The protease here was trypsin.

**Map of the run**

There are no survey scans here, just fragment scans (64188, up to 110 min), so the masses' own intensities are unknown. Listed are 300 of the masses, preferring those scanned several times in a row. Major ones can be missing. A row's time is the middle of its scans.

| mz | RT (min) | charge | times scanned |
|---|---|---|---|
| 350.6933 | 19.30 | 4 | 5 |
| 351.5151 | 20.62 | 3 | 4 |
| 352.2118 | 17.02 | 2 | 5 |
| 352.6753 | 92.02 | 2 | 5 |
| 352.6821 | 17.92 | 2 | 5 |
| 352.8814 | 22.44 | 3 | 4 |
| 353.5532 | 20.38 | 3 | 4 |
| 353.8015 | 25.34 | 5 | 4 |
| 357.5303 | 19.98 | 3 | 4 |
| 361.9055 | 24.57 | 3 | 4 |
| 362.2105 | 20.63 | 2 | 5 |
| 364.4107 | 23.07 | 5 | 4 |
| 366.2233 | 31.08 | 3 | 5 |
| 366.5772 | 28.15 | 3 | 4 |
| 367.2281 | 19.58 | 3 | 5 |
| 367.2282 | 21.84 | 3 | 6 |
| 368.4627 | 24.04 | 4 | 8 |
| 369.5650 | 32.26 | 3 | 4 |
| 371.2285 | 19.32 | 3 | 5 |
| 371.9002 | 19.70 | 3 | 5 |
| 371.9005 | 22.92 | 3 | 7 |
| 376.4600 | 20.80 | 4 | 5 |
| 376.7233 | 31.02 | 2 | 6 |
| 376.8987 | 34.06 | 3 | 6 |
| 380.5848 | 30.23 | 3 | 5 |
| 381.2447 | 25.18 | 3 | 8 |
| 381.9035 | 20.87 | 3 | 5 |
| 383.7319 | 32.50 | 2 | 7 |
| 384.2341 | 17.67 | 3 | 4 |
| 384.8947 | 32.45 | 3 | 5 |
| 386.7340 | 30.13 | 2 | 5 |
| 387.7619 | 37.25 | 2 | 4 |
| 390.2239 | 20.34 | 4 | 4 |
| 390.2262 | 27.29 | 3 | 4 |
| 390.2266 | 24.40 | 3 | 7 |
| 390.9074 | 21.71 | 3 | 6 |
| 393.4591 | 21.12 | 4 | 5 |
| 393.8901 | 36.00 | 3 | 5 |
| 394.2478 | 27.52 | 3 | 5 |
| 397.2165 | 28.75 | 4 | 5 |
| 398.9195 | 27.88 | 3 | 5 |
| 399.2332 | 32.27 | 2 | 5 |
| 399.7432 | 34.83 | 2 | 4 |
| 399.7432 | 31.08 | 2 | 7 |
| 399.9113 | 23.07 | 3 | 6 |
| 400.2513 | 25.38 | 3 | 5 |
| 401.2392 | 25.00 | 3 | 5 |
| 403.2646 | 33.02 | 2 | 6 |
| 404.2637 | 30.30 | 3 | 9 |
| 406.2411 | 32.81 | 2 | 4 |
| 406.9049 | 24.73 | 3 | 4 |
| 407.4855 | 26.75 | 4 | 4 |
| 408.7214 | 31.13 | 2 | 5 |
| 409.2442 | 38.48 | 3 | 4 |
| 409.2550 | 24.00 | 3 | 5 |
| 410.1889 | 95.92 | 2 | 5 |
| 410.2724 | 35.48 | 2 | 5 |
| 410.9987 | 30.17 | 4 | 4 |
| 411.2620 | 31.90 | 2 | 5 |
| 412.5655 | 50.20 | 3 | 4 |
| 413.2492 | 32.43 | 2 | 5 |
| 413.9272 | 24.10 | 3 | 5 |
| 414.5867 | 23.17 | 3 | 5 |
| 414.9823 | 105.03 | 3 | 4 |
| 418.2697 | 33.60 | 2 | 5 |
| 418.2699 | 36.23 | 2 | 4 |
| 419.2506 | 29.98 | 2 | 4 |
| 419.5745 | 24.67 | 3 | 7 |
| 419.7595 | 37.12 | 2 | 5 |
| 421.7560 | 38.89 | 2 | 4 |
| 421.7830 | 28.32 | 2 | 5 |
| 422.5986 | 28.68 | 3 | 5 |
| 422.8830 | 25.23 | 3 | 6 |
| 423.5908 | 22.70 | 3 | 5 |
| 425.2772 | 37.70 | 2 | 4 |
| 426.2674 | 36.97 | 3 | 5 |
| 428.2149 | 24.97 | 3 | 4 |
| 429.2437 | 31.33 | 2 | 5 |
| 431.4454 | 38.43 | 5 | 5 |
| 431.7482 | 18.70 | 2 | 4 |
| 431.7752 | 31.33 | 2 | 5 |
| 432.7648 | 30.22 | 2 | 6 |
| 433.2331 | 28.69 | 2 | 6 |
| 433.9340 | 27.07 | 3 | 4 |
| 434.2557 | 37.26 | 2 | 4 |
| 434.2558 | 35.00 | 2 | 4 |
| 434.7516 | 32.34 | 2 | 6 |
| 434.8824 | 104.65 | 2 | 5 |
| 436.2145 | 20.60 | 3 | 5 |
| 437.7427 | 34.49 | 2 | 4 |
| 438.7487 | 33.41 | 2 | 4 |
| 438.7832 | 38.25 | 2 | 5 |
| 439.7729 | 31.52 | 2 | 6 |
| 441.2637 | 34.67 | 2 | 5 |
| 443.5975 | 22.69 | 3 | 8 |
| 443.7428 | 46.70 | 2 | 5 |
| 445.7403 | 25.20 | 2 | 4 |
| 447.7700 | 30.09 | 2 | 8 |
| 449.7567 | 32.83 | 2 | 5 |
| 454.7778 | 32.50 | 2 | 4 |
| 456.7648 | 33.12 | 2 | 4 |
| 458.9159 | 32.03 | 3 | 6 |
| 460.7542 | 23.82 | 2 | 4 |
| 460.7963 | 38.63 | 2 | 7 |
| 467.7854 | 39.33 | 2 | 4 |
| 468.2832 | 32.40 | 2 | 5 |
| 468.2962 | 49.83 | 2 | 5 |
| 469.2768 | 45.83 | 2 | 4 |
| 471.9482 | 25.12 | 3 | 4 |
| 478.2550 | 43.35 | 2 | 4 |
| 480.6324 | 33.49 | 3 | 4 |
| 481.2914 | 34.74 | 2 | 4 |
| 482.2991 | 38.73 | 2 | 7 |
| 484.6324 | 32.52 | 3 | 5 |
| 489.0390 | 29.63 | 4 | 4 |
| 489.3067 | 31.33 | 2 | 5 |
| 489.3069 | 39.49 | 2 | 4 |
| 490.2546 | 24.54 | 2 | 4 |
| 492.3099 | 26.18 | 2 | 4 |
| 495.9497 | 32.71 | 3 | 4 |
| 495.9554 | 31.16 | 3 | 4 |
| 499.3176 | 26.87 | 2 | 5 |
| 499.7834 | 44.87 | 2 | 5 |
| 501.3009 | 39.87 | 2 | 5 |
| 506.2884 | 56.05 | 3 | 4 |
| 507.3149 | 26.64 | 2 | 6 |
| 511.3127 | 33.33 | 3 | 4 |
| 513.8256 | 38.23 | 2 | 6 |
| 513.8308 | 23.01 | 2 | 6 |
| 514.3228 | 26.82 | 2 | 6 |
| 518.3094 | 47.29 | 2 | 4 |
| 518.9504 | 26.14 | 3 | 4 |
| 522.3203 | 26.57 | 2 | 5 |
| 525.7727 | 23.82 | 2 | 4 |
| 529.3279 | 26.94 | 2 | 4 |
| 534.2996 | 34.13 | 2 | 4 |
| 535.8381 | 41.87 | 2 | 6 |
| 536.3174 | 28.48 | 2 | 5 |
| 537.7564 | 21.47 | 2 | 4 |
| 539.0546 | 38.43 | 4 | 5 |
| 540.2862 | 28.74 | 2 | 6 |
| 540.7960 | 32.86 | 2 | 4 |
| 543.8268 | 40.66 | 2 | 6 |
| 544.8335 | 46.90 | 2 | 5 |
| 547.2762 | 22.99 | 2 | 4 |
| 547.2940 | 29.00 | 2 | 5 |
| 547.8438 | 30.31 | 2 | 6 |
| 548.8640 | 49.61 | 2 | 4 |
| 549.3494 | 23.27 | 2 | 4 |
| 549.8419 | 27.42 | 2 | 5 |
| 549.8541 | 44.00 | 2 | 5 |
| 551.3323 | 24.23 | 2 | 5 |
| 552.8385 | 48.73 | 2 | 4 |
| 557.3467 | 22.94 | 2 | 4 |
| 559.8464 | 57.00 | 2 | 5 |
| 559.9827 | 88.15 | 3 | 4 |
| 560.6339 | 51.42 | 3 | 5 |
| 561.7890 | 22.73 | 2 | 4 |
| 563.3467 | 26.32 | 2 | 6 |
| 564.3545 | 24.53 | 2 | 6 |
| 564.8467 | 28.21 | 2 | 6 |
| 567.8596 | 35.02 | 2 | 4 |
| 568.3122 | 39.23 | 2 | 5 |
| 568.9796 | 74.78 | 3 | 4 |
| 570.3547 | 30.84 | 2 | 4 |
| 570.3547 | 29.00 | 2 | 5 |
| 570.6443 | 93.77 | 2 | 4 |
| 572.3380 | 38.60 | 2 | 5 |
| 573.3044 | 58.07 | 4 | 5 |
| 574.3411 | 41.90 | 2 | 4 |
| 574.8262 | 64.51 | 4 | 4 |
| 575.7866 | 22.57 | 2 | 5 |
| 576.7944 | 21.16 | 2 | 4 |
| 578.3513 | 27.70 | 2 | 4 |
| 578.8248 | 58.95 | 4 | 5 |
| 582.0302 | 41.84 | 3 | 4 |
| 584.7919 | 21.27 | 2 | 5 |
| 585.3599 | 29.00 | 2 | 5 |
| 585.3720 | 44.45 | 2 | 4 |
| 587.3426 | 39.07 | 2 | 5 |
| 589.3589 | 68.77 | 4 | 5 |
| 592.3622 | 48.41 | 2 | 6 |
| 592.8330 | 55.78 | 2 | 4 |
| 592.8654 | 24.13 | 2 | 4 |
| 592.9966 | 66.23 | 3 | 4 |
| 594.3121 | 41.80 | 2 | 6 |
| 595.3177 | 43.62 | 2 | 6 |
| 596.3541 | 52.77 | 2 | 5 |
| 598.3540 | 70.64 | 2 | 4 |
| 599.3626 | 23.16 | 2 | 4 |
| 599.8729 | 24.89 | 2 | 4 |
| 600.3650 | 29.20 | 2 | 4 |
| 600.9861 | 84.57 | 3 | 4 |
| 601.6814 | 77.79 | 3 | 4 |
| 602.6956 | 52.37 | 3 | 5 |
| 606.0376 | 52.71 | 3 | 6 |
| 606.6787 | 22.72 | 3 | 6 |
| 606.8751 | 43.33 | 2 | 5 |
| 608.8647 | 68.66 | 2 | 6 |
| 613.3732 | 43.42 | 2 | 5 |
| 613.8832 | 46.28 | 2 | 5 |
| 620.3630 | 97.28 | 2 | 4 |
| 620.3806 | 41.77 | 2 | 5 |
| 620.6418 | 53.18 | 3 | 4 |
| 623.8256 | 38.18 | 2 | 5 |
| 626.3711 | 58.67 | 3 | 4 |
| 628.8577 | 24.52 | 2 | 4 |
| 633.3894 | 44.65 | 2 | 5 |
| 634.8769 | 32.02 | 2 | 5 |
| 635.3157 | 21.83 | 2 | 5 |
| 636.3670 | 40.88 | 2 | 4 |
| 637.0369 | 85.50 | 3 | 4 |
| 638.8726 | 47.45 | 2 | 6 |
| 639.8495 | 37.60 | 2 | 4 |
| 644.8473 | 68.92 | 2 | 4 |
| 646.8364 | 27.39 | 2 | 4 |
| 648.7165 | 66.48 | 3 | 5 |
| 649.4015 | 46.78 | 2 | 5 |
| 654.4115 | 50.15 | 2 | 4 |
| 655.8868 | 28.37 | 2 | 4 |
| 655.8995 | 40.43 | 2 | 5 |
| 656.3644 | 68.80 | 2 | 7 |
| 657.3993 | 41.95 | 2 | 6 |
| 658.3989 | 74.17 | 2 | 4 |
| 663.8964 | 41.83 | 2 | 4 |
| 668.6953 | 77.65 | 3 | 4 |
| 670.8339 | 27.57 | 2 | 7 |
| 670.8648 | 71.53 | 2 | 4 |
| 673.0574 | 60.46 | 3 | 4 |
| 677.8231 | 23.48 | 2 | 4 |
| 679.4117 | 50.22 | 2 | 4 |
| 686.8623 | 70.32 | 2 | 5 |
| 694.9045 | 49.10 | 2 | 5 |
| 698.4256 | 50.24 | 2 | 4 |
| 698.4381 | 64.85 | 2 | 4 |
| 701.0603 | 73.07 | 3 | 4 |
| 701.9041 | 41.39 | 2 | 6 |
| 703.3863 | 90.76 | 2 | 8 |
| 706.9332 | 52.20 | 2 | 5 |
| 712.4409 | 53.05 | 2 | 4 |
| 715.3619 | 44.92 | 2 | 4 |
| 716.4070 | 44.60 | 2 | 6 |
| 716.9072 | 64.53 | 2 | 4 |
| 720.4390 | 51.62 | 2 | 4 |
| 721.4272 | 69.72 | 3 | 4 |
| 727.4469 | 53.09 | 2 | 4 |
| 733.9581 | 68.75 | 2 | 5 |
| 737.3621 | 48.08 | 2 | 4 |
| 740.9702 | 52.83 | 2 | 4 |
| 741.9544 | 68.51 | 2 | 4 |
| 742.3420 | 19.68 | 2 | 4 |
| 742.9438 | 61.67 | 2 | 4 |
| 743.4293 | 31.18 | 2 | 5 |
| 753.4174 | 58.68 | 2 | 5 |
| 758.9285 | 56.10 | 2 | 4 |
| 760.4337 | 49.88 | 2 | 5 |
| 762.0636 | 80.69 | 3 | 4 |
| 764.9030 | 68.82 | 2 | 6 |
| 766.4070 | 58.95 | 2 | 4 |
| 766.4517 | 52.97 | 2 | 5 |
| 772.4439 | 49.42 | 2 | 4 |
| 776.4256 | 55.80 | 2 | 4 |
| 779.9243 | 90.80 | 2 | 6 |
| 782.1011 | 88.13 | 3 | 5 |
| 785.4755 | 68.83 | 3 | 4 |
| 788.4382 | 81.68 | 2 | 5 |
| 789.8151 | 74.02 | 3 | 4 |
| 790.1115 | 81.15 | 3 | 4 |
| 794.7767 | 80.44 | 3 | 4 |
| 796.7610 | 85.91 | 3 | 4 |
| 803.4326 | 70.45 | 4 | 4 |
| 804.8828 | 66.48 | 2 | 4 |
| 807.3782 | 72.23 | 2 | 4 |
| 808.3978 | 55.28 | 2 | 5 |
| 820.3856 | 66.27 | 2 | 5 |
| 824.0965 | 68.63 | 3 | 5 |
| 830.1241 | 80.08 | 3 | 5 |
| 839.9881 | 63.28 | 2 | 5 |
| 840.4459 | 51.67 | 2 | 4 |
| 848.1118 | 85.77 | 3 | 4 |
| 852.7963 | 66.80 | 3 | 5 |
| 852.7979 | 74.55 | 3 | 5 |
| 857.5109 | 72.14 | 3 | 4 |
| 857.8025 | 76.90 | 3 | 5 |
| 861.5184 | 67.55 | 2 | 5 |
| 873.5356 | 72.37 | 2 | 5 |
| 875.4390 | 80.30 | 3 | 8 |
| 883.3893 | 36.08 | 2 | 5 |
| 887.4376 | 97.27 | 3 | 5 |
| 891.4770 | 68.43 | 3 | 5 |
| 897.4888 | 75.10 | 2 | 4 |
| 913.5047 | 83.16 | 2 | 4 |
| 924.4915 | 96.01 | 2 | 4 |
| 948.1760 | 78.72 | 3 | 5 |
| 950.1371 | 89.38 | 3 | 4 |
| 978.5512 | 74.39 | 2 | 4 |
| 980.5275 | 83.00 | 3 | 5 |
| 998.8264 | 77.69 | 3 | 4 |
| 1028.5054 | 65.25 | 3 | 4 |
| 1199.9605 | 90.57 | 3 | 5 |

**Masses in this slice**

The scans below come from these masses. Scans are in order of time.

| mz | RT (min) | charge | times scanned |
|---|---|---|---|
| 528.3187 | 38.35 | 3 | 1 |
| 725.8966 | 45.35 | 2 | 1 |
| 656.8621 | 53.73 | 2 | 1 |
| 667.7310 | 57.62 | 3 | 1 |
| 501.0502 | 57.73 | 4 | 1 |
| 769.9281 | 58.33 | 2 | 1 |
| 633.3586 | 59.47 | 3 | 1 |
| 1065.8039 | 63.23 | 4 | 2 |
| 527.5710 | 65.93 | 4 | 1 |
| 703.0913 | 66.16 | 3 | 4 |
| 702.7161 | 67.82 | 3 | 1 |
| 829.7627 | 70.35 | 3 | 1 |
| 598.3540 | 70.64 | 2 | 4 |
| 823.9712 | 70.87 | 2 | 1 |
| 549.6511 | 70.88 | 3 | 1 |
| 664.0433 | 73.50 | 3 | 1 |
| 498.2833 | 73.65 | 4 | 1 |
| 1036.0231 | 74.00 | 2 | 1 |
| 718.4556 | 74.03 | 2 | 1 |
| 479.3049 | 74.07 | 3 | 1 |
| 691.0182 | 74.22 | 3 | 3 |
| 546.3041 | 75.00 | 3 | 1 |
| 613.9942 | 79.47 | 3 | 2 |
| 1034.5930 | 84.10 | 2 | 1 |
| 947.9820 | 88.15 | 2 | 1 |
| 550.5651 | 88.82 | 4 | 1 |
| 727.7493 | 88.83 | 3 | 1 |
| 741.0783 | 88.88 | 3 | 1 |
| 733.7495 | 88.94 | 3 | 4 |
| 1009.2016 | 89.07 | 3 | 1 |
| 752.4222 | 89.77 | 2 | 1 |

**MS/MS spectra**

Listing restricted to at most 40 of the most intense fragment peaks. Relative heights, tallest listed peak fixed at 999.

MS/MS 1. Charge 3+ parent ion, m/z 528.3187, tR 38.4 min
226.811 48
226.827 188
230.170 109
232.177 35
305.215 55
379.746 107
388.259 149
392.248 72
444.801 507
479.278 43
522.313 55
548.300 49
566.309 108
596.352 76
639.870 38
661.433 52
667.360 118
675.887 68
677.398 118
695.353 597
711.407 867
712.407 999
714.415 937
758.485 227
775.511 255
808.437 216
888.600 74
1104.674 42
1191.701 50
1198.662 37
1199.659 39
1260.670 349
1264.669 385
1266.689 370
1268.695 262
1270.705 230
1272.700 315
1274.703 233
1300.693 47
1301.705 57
Proposed sequence: [+304.2071]-SSSEIPAK[+304.2071]R
Confidence: 99%
Ions assigned: {"305.215": "intact tag", "379.746": "y4-17(2+)", "388.259": "y4(2+)", "392.248": "b1", "444.801": "y5(2+)", "479.278": "b2", "522.313": "precursor-18(3+)", "548.300": "b3-18", "566.309": "b3", "596.352": "y8(2+)", "661.433": "y3-17", "667.360": "a4", "695.353": "b4", "758.485": "y4-17", "775.511": "y4", "808.437": "b5", "888.600": "y5", "1104.674": "y7", "1191.701": "y8"}

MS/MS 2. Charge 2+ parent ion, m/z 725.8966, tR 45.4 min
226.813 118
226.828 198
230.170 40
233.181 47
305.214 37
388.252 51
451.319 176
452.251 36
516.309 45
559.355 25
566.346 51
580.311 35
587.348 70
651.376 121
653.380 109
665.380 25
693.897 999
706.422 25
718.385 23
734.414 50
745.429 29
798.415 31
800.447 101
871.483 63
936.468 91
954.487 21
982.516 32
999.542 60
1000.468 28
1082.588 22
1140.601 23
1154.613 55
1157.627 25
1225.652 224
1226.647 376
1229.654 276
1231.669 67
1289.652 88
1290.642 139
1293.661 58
Proposed sequence: [+304.2071]-M[+15.9949]QAFSDK[+304.2071]
Confidence: 99%
Ions assigned: {"305.214": "intact tag", "451.319": "y1", "452.251": "b1", "516.309": "b2-64", "566.346": "y2", "580.311": "b2", "587.348": "b3-64", "653.380": "y3", "693.897": "precursor-64(2+)", "734.414": "b4-64", "798.415": "b4", "800.447": "y4", "871.483": "y5", "936.468": "b6-64", "982.516": "y6-17", "999.542": "y6", "1000.468": "b6"}

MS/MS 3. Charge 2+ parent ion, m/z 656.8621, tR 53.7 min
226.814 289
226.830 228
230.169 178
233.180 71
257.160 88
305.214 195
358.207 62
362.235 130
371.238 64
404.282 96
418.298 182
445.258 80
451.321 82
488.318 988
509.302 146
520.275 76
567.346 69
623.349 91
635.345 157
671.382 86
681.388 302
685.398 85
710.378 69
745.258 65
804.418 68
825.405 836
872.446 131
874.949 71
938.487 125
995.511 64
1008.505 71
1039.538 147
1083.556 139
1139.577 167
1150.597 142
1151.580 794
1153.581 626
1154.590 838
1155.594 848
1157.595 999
Proposed sequence: [+304.2071]-GFNSDITVR
Confidence: 99%
Ions assigned: {"257.160": "y2-17", "305.214": "intact tag", "358.207": "y3-17", "362.235": "b1", "488.318": "y4", "509.302": "b2", "623.349": "b3", "710.378": "b4", "804.418": "y7", "825.405": "b5", "938.487": "b6", "1039.538": "b7"}

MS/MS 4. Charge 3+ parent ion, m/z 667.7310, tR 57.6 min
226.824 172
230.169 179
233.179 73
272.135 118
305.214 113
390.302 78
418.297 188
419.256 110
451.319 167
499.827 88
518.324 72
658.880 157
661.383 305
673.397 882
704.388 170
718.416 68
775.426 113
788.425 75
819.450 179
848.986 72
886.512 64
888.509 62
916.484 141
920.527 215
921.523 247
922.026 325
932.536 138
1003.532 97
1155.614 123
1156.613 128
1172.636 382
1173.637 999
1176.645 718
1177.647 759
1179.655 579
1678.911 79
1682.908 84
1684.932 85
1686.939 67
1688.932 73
Proposed sequence: [+304.2071]-NVADALDK[+304.2071]DK[+304.2071]
Confidence: 90%
Ions assigned: {"305.214": "intact tag", "419.256": "b1", "451.319": "y1", "499.827": "y3(2+)", "518.324": "b2", "704.388": "b4", "718.416": "b8(2+)", "775.426": "b5", "888.509": "b6", "1003.532": "b7"}
Probable co-eluting peptide: [+304.2071]-LQDGTLLNR (2+, m/z 667.39): b3 661.383, y6 673.397, y7 788.425, b5 819.450, y8 916.484, b6 932.536

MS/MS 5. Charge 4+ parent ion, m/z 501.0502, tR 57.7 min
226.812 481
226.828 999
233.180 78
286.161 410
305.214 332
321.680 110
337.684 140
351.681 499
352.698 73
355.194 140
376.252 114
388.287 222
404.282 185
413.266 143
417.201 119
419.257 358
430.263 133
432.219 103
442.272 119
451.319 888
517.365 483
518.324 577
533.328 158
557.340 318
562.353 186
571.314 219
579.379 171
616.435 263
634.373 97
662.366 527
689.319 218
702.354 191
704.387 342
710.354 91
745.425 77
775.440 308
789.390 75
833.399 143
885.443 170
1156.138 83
The same neutral mass as scan 4, in a different charge state and at about the same time. Shared peaks include scan 4's b1, b2, b4 and y1.
Proposed sequence: [+304.2071]-NVADALDK[+304.2071]DK[+304.2071]
Confidence: 99%
Ions assigned: {"305.214": "intact tag", "419.257": "b1", "451.319": "y1", "518.324": "b2", "557.340": "y4(2+)", "704.387": "b4"}

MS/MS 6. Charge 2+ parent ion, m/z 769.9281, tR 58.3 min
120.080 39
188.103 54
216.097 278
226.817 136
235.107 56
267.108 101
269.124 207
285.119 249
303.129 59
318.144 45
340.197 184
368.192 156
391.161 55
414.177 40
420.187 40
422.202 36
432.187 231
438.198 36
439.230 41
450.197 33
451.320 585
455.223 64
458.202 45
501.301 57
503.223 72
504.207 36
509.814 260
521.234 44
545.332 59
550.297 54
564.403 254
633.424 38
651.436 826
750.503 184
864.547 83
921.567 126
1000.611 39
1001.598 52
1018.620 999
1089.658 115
Proposed sequence: NTSFAPGNVSIK[+304.2071]
Confidence: 99%
Ions assigned: {"120.080": "imm F", "188.103": "a2", "216.097": "b2", "235.107": "int. SF", "269.124": "int. PGN", "285.119": "b3-18", "303.129": "b3", "368.192": "int. PGNV", "422.202": "a4", "432.187": "b4-18", "450.197": "b4", "451.320": "y1", "455.223": "int. PGNVS", "501.301": "y7-17(2+)", "503.223": "b5-18", "504.207": "b5-17", "509.814": "y7(2+)", "521.234": "b5", "545.332": "y8(2+)", "564.403": "y2", "633.424": "y3-18", "651.436": "y3", "750.503": "y4", "864.547": "y5", "921.567": "y6", "1000.611": "y7-18", "1001.598": "y7-17", "1018.620": "y7", "1089.658": "y8"}

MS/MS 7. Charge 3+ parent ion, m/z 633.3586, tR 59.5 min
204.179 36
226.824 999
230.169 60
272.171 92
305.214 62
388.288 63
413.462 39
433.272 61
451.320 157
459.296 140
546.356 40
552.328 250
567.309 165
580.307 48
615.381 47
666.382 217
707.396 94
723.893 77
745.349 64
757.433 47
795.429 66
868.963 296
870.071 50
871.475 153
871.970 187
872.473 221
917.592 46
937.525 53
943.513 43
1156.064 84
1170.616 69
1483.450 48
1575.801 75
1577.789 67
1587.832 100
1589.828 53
Proposed sequence: [+304.2071]-FN[+0.9840]IDADK[+304.2071]VNPR
Confidence: 99%
Ions assigned: {"272.171": "y2", "305.214": "intact tag", "459.296": "y5(2+)", "552.328": "y7(2+)", "567.309": "b2", "666.382": "y9(2+)", "707.396": "b7(2+)", "723.893": "y10(2+)", "917.592": "y5"}

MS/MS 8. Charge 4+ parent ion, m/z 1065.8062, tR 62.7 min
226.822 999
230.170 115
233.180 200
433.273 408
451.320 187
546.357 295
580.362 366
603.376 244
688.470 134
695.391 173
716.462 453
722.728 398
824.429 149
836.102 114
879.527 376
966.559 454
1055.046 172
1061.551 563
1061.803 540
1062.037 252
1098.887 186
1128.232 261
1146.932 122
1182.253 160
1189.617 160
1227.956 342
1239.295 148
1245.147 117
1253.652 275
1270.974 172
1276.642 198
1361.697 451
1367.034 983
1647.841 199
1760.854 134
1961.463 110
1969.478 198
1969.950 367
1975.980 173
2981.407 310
Proposed sequence: [+304.2071]-QIGIYSPNGQQYTPQDREQVAYYK[+304.2071]EDEK[+304.2071]
Confidence: 90%
Ions assigned: {"433.273": "b1", "451.320": "y1", "546.357": "b2", "580.362": "y2", "603.376": "b3", "688.470": "a4", "695.391": "y3", "716.462": "b4", "722.728": "y12(3+)", "824.429": "y4", "836.102": "y15(3+)", "879.527": "b5", "966.559": "b6", "1061.551": "precursor-17(4+)", "1061.803": "precursor-17(4+)+i", "1098.887": "y22(3+)", "1182.253": "y24(3+)", "1245.147": "y15-17(2+)", "1253.652": "y15(2+)", "1276.642": "y27(3+)", "1647.841": "y22(2+)"}

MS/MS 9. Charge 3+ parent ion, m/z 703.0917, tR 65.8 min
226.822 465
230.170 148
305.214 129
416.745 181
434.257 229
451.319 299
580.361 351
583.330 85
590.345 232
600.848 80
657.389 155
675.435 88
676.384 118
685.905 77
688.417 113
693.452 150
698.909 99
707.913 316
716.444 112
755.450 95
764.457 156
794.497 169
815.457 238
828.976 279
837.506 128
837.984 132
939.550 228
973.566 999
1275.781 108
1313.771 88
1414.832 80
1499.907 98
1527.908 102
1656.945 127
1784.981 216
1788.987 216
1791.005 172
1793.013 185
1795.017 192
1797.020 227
Proposed sequence: [+304.2071]-EIERPVTALTIEK[+304.2071]
Confidence: 99%
Ions assigned: {"305.214": "intact tag", "416.745": "b4(2+)", "434.257": "b1", "451.319": "y1", "580.361": "y2", "600.848": "b8(2+)", "657.389": "b9(2+)", "675.435": "y3-18", "676.384": "b3", "693.452": "y3", "698.909": "b10-18(2+)", "707.913": "b10(2+)", "716.444": "y10(2+)", "755.450": "b11-18(2+)", "764.457": "b11(2+)", "794.497": "y4", "815.457": "b4-17", "828.976": "b12(2+)", "837.506": "y12(2+)", "1275.781": "y9", "1313.771": "b9", "1414.832": "b10", "1499.907": "a11", "1527.908": "b11", "1656.945": "b12"}

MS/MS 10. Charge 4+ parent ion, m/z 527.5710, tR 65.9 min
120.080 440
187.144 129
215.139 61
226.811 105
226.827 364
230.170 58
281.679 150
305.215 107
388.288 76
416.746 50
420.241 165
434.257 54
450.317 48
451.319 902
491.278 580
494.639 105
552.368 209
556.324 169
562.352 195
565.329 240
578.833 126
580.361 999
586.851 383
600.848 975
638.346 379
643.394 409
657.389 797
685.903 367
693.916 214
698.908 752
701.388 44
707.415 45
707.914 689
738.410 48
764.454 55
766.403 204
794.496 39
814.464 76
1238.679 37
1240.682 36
Same neutral mass as scan 9, at another charge and at about the same time. The peaks in common include that scan's b4(2+), b8(2+), b9(2+), b10(2+), b11(2+), y1, y2 and y4.
Proposed sequence: [+304.2071]-EIERPVTALTIEK[+304.2071]
Confidence: 99%
Ions assigned: {"187.144": "int. LT-28", "215.139": "int. LT", "281.679": "y2-18(2+)", "305.215": "intact tag", "416.746": "b4(2+)", "434.257": "b1", "451.319": "y1", "556.324": "b7-18(2+)", "562.352": "y2-18", "565.329": "b7(2+)", "580.361": "y2", "600.848": "b8(2+)", "657.389": "b9(2+)", "698.908": "b10-18(2+)", "707.914": "b10(2+)", "764.454": "b11(2+)", "794.496": "y4"}

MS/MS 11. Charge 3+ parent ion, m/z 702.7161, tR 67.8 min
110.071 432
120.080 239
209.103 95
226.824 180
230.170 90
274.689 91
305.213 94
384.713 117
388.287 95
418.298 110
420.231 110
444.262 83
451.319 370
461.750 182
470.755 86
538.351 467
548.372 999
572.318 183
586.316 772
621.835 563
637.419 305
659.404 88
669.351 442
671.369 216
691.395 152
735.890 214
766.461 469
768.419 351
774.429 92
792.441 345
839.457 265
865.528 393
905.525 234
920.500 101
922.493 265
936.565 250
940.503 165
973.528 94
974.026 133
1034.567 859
Proposed sequence: [+304.2071]-GYSGVATFVNEEPK[+304.2071]
Confidence: 99%
Ions assigned: {"120.080": "imm F", "274.689": "y2(2+)", "305.213": "intact tag", "451.319": "y1", "548.372": "y2", "659.404": "y3-18", "669.351": "b4", "768.419": "b5", "839.457": "b6", "920.500": "y5", "922.493": "b7-18", "940.503": "b7"}
Probable co-eluting peptide: [+304.2071]-LSGETLEHAVEVSK[+304.2071] (3+, m/z 703.07): y2 538.351, y3 637.419, b4 691.395, y4 766.461, b5 792.441, y5 865.528, b6 905.525, y6 936.565, b7 1034.567

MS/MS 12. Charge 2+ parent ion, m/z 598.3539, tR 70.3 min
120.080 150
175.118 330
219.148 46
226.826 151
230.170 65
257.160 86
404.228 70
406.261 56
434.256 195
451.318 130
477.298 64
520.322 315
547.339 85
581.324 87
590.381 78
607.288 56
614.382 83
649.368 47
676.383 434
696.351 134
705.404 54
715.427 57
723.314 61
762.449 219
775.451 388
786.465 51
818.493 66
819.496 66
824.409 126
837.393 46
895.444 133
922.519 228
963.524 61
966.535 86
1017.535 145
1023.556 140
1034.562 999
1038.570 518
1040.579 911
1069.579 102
Proposed sequence: [+304.2071]-ELEVFVR
Confidence: 99%
Ions assigned: {"120.080": "imm F", "175.118": "y1", "257.160": "y2-17", "404.228": "y3-17", "406.261": "a1", "434.256": "b1", "520.322": "y4", "547.339": "b2", "649.368": "y5", "676.383": "b3", "762.449": "y6", "775.451": "b4", "922.519": "b5"}
Probable co-eluting peptide: [+304.2071]-EFDQALATYK[+304.2071] (3+, m/z 598.67): y1 451.318, b2 581.324, y2 614.382, b3 696.351, y3 715.427, y4 786.465, b4 824.409, b5 895.444

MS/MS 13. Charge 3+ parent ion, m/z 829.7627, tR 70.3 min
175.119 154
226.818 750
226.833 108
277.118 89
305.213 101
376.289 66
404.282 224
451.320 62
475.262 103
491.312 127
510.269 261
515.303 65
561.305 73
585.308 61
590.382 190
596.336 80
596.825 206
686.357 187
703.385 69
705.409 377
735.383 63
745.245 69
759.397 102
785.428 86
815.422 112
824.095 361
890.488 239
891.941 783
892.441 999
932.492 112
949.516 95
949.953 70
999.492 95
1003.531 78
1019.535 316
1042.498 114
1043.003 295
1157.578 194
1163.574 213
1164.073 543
Proposed sequence: [+304.2071]-VSVDGQEFEATAFVTSPSRR
Confidence: 99%
Ions assigned: {"175.119": "y1", "277.118": "int. EF", "305.213": "intact tag", "376.289": "a1", "404.282": "b1", "475.262": "y8(2+)", "491.312": "b2", "515.303": "y4", "561.305": "y10(2+)", "585.308": "y5-17", "590.382": "b3", "596.825": "y11(2+)", "686.357": "y6-17", "703.385": "y6", "705.409": "b4", "785.428": "y7-17", "824.095": "precursor-17(3+)", "890.488": "b6", "891.941": "y16(2+)", "892.441": "y16(2+)+i", "932.492": "y8-17", "949.516": "y8", "1003.531": "y9-17", "1019.535": "b7", "1042.498": "y19(2+)"}

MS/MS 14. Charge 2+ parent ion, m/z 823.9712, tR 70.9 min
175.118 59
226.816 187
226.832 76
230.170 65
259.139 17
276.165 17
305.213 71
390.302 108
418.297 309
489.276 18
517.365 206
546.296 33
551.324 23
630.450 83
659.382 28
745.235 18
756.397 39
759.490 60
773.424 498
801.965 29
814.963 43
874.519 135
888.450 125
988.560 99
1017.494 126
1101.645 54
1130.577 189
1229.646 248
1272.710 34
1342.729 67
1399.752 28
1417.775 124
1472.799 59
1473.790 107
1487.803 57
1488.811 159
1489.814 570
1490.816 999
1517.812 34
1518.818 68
Proposed sequence: [+304.2071]-LVIEDNLGNVTR
Confidence: 99%
Ions assigned: {"175.118": "y1", "259.139": "y2-17", "276.165": "y2", "305.213": "intact tag", "390.302": "a1", "418.297": "b1", "489.276": "y4", "517.365": "b2", "546.296": "y5", "630.450": "b3", "659.382": "y6", "756.397": "y7-17", "759.490": "b4", "773.424": "y7", "814.963": "precursor-18(2+)", "874.519": "b5", "888.450": "y8", "988.560": "b6", "1017.494": "y9", "1101.645": "b7", "1130.577": "y10", "1229.646": "y11", "1272.710": "b9"}

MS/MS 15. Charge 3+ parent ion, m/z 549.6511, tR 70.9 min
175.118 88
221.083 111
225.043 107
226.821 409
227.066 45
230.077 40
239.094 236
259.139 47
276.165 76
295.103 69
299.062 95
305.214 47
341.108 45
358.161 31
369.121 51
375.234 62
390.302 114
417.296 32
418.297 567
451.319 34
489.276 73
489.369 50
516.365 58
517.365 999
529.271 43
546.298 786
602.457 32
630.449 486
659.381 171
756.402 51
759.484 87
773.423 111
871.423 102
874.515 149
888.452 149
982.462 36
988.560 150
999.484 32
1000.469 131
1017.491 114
Same neutral mass as scan 14, at another charge and at about the same time. Shared peaks include scan 14's y1, y2, y4, y5, y6, y7, y8 and y9.
Proposed sequence: [+304.2071]-LVIEDNLGNVTR
Confidence: 99%
Ions assigned: {"175.118": "y1", "230.077": "int. DN", "259.139": "y2-17", "276.165": "y2", "305.214": "intact tag", "358.161": "int. IED", "375.234": "y3", "390.302": "a1", "418.297": "b1", "489.276": "y4", "489.369": "a2", "517.365": "b2", "529.271": "y5-17", "546.298": "y5", "602.457": "a3", "630.449": "b3", "659.381": "y6", "756.402": "y7-17", "759.484": "b4", "773.423": "y7", "871.423": "y8-17", "874.515": "b5", "888.452": "y8", "988.560": "b6", "999.484": "y9-18", "1000.469": "y9-17", "1017.491": "y9"}

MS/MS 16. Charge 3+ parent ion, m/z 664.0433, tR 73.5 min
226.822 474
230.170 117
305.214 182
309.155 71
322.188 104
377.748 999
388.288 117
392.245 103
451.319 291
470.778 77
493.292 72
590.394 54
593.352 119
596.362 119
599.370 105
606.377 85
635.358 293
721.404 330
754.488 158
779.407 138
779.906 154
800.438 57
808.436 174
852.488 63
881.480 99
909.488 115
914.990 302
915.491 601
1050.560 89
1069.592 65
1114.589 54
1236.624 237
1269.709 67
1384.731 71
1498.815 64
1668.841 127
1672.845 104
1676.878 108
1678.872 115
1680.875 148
Proposed sequence: [+304.2071]-STLDSLEADFRK[+304.2071]
Confidence: 99%
Ions assigned: {"305.214": "intact tag", "377.748": "y3(2+)", "392.245": "b1", "451.319": "y1", "470.778": "y5(2+)", "493.292": "b2", "590.394": "y2-17", "606.377": "b3", "635.358": "y8(2+)", "721.404": "b4", "754.488": "y3", "808.436": "b5", "852.488": "y4-17", "1050.560": "b7", "1069.592": "y6", "1236.624": "b9", "1269.709": "y8", "1384.731": "y9"}

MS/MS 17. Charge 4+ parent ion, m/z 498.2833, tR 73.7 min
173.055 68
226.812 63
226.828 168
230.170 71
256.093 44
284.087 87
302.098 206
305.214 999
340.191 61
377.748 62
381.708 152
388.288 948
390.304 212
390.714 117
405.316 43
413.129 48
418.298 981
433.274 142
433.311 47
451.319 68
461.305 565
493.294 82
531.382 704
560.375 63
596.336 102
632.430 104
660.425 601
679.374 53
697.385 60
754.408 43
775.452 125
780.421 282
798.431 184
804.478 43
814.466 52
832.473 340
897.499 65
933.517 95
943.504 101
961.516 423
Same neutral mass as scan 16, in a different charge state and at about the same time. The peaks in common include that scan's b2, y1 and y3(2+).
Proposed sequence: [+304.2071]-STLDSLEADFRK[+304.2071]
Confidence: 90%
Ions assigned: {"305.214": "intact tag", "377.748": "y3(2+)", "433.311": "y1-18", "451.319": "y1", "493.294": "b2"}

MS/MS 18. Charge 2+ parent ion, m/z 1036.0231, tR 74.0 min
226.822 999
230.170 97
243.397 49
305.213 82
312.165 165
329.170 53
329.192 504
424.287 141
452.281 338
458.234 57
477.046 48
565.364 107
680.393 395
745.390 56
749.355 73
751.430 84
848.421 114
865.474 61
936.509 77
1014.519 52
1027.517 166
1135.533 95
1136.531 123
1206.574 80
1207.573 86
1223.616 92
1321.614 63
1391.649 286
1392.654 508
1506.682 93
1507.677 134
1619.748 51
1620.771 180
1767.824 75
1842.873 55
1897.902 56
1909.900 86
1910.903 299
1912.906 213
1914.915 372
Proposed sequence: [+304.2071]-FLDANAGTEVGSFEPGR
Confidence: 99%
Ions assigned: {"305.213": "intact tag", "312.165": "y3-17", "329.192": "y3", "424.287": "a1", "452.281": "b1", "458.234": "y4", "565.364": "b2", "680.393": "b3", "749.355": "y7", "751.430": "b4", "848.421": "y8", "865.474": "b5", "936.509": "b6", "1027.517": "precursor-17(2+)", "1135.533": "y11", "1136.531": "y11+i", "1206.574": "y12", "1207.573": "y12+i", "1223.616": "b9", "1391.649": "y14", "1506.682": "y15", "1507.677": "y15+i", "1619.748": "y16"}

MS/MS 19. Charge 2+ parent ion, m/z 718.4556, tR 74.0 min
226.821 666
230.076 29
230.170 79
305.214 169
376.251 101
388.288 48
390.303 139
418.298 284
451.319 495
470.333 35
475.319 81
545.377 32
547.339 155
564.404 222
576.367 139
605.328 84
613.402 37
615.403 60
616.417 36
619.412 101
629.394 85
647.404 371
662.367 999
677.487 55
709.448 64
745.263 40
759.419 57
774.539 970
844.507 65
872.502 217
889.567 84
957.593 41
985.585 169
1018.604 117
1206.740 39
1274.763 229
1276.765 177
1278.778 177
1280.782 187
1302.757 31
Proposed sequence: [+304.2071]-IEDPLLK[+304.2071]
Confidence: 99%
Ions assigned: {"305.214": "intact tag", "390.303": "a1", "418.298": "b1", "451.319": "y1", "547.339": "b2", "564.404": "y2", "662.367": "b3", "677.487": "y3", "709.448": "precursor-18(2+)", "759.419": "b4", "774.539": "y4", "844.507": "a5", "872.502": "b5", "889.567": "y5", "957.593": "a6", "985.585": "b6", "1018.604": "y6"}

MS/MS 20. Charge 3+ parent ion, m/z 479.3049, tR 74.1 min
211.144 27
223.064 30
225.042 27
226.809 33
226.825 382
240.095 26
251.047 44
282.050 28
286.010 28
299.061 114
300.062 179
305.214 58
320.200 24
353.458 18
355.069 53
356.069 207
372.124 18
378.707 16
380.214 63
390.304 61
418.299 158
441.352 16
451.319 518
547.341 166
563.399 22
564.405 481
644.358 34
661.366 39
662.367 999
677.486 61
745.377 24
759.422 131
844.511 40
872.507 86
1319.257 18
The same neutral mass as scan 19, in a different charge state and at about the same time. The peaks in common include scan 19's b1, b2, b3, b4, b5, y1, y2 and y3.
Proposed sequence: [+304.2071]-IEDPLLK[+304.2071]
Confidence: 98%
Ions assigned: {"211.144": "int. PL", "305.214": "intact tag", "390.304": "a1", "418.299": "b1", "451.319": "y1", "547.341": "b2", "564.405": "y2", "644.358": "b3-18", "662.367": "b3", "677.486": "y3", "759.422": "b4", "844.511": "a5", "872.507": "b5"}

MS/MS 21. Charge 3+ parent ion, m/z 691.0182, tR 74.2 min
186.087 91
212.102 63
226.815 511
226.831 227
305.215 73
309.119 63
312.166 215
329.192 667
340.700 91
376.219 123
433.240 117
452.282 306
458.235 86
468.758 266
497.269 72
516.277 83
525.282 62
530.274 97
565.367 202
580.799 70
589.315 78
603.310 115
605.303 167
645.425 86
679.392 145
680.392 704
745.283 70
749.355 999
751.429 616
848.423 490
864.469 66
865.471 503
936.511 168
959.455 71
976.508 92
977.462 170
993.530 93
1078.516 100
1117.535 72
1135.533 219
Same neutral mass as scan 18, at another charge and at about the same time. The peaks in common include scan 18's b4, b5, b6, y3, y4, y7, y8 and y11.
Proposed sequence: [+304.2071]-FLDANAGTEVGSFEPGR
Confidence: 99%
Ions assigned: {"186.087": "int. AN", "305.215": "intact tag", "312.166": "y3-17", "329.192": "y3", "452.282": "b1", "458.235": "y4", "565.367": "b2", "605.303": "y5", "680.392": "b3", "749.355": "y7", "751.429": "b4", "848.423": "y8", "865.471": "b5", "936.511": "b6", "959.455": "y9-18", "976.508": "b7-17", "977.462": "y9", "993.530": "b7", "1078.516": "y10", "1117.535": "y11-18", "1135.533": "y11"}

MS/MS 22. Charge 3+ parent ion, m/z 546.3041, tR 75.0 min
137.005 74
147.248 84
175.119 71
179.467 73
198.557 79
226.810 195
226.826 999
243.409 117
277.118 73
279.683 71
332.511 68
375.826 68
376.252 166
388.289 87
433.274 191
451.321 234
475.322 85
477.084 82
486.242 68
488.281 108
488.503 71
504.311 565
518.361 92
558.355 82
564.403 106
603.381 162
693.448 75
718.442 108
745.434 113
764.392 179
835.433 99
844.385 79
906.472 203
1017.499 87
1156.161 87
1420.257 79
Proposed sequence: [+304.2071]-AQVQAAFEEIAR
Confidence: 99%
Ions assigned: {"175.119": "y1", "376.252": "b1", "488.281": "y4", "504.311": "b2", "603.381": "b3", "764.392": "y6", "835.433": "y7", "906.472": "y8", "1017.499": "y9-17"}

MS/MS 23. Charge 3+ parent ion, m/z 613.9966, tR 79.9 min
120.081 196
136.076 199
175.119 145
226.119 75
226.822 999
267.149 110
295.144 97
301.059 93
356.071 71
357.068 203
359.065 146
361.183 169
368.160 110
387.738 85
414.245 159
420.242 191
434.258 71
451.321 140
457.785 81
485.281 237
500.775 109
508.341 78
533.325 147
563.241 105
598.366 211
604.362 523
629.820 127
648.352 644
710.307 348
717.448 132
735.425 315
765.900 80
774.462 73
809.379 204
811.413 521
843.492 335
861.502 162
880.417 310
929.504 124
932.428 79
Proposed sequence: [+304.2071]-ELGIGSVAVFSDADR
Confidence: 99%
Ions assigned: {"120.081": "imm F", "175.119": "y1", "361.183": "y3", "434.258": "b1", "563.241": "y5", "604.362": "b3", "710.307": "y6", "717.448": "b4", "774.462": "b5", "809.379": "y7", "843.492": "b6-18", "861.502": "b6", "880.417": "y8"}

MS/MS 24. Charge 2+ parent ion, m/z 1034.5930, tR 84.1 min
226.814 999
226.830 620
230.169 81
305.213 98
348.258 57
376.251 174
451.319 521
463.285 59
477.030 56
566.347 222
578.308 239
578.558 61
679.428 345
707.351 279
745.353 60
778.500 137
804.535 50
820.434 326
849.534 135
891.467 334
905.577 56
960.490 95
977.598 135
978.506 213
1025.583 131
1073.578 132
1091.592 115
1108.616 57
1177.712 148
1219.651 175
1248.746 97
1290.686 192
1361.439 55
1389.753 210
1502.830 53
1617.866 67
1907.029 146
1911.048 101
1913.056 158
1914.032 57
Proposed sequence: [+304.2071]-ASDELASIQAVIDK[+304.2071]
Confidence: 99%
Ions assigned: {"305.213": "intact tag", "348.258": "a1", "376.251": "b1", "451.319": "y1", "463.285": "b2", "566.347": "y2", "578.308": "b3", "679.428": "y3", "707.351": "b4", "778.500": "y4", "820.434": "b5", "849.534": "y5", "891.467": "b6", "960.490": "b7-18", "977.598": "y6", "978.506": "b7", "1025.583": "precursor-18(2+)", "1073.578": "b8-18", "1091.592": "b8", "1177.712": "y8", "1219.651": "b9", "1248.746": "y9", "1290.686": "b10", "1389.753": "b11", "1502.830": "b12", "1617.866": "b13"}

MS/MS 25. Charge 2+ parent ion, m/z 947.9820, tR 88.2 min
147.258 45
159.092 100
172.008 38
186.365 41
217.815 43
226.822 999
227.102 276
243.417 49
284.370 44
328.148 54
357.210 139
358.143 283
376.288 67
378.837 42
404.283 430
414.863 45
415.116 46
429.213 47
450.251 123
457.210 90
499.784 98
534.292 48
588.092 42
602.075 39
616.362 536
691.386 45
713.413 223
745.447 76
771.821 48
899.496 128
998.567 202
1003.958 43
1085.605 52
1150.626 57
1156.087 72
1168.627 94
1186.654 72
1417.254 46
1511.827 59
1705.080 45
Proposed sequence: [+304.2071]-VPDPWVSTPEMVAY
Confidence: 99%
Ions assigned: {"159.092": "imm W", "328.148": "int. TPE", "358.143": "int. PEM", "376.288": "a1", "404.283": "b1", "457.210": "int. PEMV", "616.362": "b3", "713.413": "b4", "899.496": "b5", "998.567": "b6", "1085.605": "b7", "1168.627": "b8-18", "1186.654": "b8"}

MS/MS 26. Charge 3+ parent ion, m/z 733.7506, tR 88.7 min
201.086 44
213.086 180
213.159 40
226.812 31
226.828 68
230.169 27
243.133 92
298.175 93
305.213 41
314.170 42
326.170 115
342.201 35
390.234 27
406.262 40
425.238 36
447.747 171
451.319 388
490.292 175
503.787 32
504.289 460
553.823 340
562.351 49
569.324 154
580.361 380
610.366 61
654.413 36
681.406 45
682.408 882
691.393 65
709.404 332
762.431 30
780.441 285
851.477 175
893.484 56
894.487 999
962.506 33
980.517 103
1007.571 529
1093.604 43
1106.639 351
Proposed sequence: [+304.2071]-TYLPDIVIEAAEEK[+304.2071]
Confidence: 99%
Ions assigned: {"201.086": "int. EA", "213.086": "int. PD", "213.159": "int. IV", "243.133": "int. IE", "305.213": "intact tag", "314.170": "int. IEA", "326.170": "int. LPD", "342.201": "int. VIE", "406.262": "b1", "425.238": "int. PDIV", "451.319": "y1", "562.351": "y2-18", "569.324": "b2", "580.361": "y2", "654.413": "a3", "682.408": "b3", "691.393": "y3-18", "709.404": "y3", "762.431": "y4-18", "780.441": "y4", "851.477": "y5", "894.487": "b5", "962.506": "y6-18", "980.517": "y6", "1007.571": "b6", "1093.604": "y7", "1106.639": "b7"}

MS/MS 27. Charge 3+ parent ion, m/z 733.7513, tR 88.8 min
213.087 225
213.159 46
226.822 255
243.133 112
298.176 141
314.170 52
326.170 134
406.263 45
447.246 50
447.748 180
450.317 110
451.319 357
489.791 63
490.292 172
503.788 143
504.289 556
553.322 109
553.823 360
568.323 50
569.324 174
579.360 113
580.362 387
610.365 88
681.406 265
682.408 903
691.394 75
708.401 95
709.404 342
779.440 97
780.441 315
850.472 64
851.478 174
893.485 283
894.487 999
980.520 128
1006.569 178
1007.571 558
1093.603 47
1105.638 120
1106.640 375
Same precursor as scan 26 and at about the same time. The peaks in common include that scan's b7, y1, y2, y3, y4, y5, y6 and y7.
Proposed sequence: [+304.2071]-TYLPDIVIEAAEEK[+304.2071]
Confidence: 99%
Ions assigned: {"213.087": "int. PD", "213.159": "int. IV", "243.133": "int. IE", "314.170": "int. IEA", "326.170": "int. LPD", "406.263": "b1", "451.319": "y1", "569.324": "b2", "580.362": "y2", "682.408": "b3", "691.394": "y3-18", "709.404": "y3", "780.441": "y4", "851.478": "y5", "894.487": "b5", "980.520": "y6", "1007.571": "b6", "1093.603": "y7", "1106.640": "b7"}

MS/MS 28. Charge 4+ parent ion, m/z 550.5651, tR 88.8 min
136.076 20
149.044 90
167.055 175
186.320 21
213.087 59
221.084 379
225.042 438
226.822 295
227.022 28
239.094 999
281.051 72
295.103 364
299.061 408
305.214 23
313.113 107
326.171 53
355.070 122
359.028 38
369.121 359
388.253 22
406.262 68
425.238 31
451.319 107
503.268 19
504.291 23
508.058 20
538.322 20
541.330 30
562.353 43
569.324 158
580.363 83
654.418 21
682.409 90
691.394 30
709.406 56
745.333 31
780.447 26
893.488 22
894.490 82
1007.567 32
Same neutral mass as scan 27, at another charge and at about the same time. Shared peaks include that scan's b2, b3, b5, b6, y1, y2, y3 and y4.
Proposed sequence: [+304.2071]-TYLPDIVIEAAEEK[+304.2071]
Confidence: 99%
Ions assigned: {"136.076": "imm Y", "305.214": "intact tag", "406.262": "b1", "451.319": "y1", "541.330": "a2", "562.353": "y2-18", "569.324": "b2", "580.363": "y2", "654.418": "a3", "682.409": "b3", "691.394": "y3-18", "709.406": "y3", "780.447": "y4", "894.490": "b5", "1007.567": "b6"}

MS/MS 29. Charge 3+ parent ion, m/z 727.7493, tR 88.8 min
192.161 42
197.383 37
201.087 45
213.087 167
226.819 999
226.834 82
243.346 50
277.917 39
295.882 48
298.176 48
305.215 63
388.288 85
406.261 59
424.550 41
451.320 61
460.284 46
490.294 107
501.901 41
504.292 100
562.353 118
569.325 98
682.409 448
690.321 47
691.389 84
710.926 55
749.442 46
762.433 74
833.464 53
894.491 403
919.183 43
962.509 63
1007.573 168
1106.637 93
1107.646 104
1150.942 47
Compared with scan 26, this peptide measures about 18.00 Da lighter. Recurring here: scan 26's b1, b2, b3, b5, b6, b7 and y1. Moved by the same mass: scan 26's y2 to 562.353, y3 to 691.389, y4 to 762.433, y5 to 833.464, y6 to 962.509.
Proposed sequence: [+304.2071]-TYLPDIVIEAAEE[-18.0106]K[+304.2071]
Confidence: 70%
Other possibilities: [+304.2071]-TYLPDIVIEAAE[-18.0106]EK[+304.2071], probability 20%
Ions assigned for the first candidate: {"201.087": "int. EA", "213.087": "int. PD", "305.215": "intact tag", "406.261": "b1", "451.320": "y1", "562.353": "y2", "569.325": "b2", "682.409": "b3", "691.389": "y3", "762.433": "y4", "833.464": "y5", "894.491": "b5", "962.509": "y6", "1007.573": "b6", "1106.637": "b7", "1107.646": "b7+i"}

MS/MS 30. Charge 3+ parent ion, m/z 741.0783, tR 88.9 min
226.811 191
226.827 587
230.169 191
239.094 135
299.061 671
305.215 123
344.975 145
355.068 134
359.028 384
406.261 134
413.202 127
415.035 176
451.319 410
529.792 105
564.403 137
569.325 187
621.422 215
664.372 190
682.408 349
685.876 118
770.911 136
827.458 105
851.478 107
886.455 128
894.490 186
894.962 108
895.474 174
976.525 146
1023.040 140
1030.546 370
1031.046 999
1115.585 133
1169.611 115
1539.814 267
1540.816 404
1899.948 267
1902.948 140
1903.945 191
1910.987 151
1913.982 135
Relative to scan 27, the neutral mass is about 21.98 Da heavier. The peaks in common include scan 27's b1, b2, b3, b5, y1 and y5. Moved by the same mass: that scan's y7 to 1115.585.
Proposed sequence: [+304.2071]-TYLPDIVIEAAEEK[+304.2071] with a sodium ion in place of a proton (+21.982 Da) (unlocalised)
Confidence: 90%
Ions assigned: {"305.215": "intact tag", "406.261": "b1", "451.319": "y1", "569.325": "b2", "664.372": "y9(2+)", "682.408": "b3", "851.478": "y5", "894.490": "b5", "1115.585": "y7", "1539.814": "y11", "1540.816": "y11+i"}

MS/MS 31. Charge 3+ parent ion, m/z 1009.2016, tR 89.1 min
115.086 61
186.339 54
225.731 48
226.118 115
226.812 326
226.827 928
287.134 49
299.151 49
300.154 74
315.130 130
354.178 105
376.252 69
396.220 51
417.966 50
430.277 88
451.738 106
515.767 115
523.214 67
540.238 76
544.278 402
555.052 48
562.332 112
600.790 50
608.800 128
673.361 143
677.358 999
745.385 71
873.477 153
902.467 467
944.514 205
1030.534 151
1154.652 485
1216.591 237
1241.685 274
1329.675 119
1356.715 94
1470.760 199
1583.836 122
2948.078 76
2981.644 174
Proposed sequence: [+304.2071]-AWDPQQGEILLNDSPIASLNEAALR
Confidence: 99%
Ions assigned: {"226.118": "int. PQ", "300.154": "int. GEI", "315.130": "int. QGE", "354.178": "int. PQQ", "376.252": "b1", "430.277": "y4", "540.238": "int. PQQGE", "562.332": "b2", "673.361": "y6", "677.358": "b3", "873.477": "y8", "902.467": "b5", "944.514": "y9", "1030.534": "b6", "1154.652": "y11", "1216.591": "b8", "1241.685": "y12", "1329.675": "b9", "1356.715": "y13", "1470.760": "y14", "1583.836": "y15"}

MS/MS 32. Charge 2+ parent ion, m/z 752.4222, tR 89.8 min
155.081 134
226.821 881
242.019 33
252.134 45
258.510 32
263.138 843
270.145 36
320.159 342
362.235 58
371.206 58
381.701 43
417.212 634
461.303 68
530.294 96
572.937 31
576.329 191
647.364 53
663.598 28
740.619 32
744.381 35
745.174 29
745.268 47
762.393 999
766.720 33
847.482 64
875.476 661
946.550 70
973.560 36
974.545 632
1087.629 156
Proposed sequence: [+304.2071]-GVDADIVLPGPF
Confidence: 99%
Ions assigned: {"155.081": "int. PG", "252.134": "int. PGP", "263.138": "y2", "320.159": "y3", "362.235": "b1", "417.212": "y4", "461.303": "b2", "530.294": "y5", "576.329": "b3", "647.364": "b4", "744.381": "b5-18", "762.393": "b5", "847.482": "a6", "875.476": "b6", "946.550": "a7", "974.545": "b7", "1087.629": "b8"}

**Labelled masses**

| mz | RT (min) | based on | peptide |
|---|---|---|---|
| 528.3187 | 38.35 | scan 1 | [+304.2071]-SSSEIPAK[+304.2071]R |
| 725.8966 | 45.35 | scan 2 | [+304.2071]-M[+15.9949]QAFSDK[+304.2071] |
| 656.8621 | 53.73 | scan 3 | [+304.2071]-GFNSDITVR |
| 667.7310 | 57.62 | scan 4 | [+304.2071]-NVADALDK[+304.2071]DK[+304.2071] |
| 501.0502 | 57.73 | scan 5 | [+304.2071]-NVADALDK[+304.2071]DK[+304.2071] |
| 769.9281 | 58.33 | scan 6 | NTSFAPGNVSIK[+304.2071] |
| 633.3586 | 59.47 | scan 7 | [+304.2071]-FN[+0.9840]IDADK[+304.2071]VNPR |
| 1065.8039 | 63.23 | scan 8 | [+304.2071]-QIGIYSPNGQQYTPQDREQVAYYK[+304.2071]EDEK[+304.2071] |
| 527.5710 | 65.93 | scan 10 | [+304.2071]-EIERPVTALTIEK[+304.2071] |
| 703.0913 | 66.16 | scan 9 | [+304.2071]-EIERPVTALTIEK[+304.2071] |
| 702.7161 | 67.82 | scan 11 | [+304.2071]-GYSGVATFVNEEPK[+304.2071] |
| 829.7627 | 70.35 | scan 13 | [+304.2071]-VSVDGQEFEATAFVTSPSRR |
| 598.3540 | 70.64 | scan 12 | [+304.2071]-ELEVFVR |
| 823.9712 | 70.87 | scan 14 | [+304.2071]-LVIEDNLGNVTR |
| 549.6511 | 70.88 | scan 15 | [+304.2071]-LVIEDNLGNVTR |
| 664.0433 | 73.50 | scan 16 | [+304.2071]-STLDSLEADFRK[+304.2071] |
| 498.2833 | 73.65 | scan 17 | [+304.2071]-STLDSLEADFRK[+304.2071] |
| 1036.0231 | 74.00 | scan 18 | [+304.2071]-FLDANAGTEVGSFEPGR |
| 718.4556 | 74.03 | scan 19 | [+304.2071]-IEDPLLK[+304.2071] |
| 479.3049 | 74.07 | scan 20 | [+304.2071]-IEDPLLK[+304.2071] |
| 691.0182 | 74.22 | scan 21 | [+304.2071]-FLDANAGTEVGSFEPGR |
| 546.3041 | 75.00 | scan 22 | [+304.2071]-AQVQAAFEEIAR |
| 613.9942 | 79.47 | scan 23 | [+304.2071]-ELGIGSVAVFSDADR |
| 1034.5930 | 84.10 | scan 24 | [+304.2071]-ASDELASIQAVIDK[+304.2071] |
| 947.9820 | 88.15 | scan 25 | [+304.2071]-VPDPWVSTPEMVAY |
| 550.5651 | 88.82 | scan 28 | [+304.2071]-TYLPDIVIEAAEEK[+304.2071] |
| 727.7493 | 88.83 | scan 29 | [+304.2071]-TYLPDIVIEAAEE[-18.0106]K[+304.2071] (site uncertain) |
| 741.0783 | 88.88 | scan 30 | [+304.2071]-TYLPDIVIEAAEEK[+304.2071] + a sodium ion in place of a proton (+21.982 Da) (site open) |
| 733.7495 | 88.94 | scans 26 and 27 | [+304.2071]-TYLPDIVIEAAEEK[+304.2071] |
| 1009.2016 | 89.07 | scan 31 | [+304.2071]-AWDPQQGEILLNDSPIASLNEAALR |
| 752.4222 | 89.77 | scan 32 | [+304.2071]-GVDADIVLPGPF |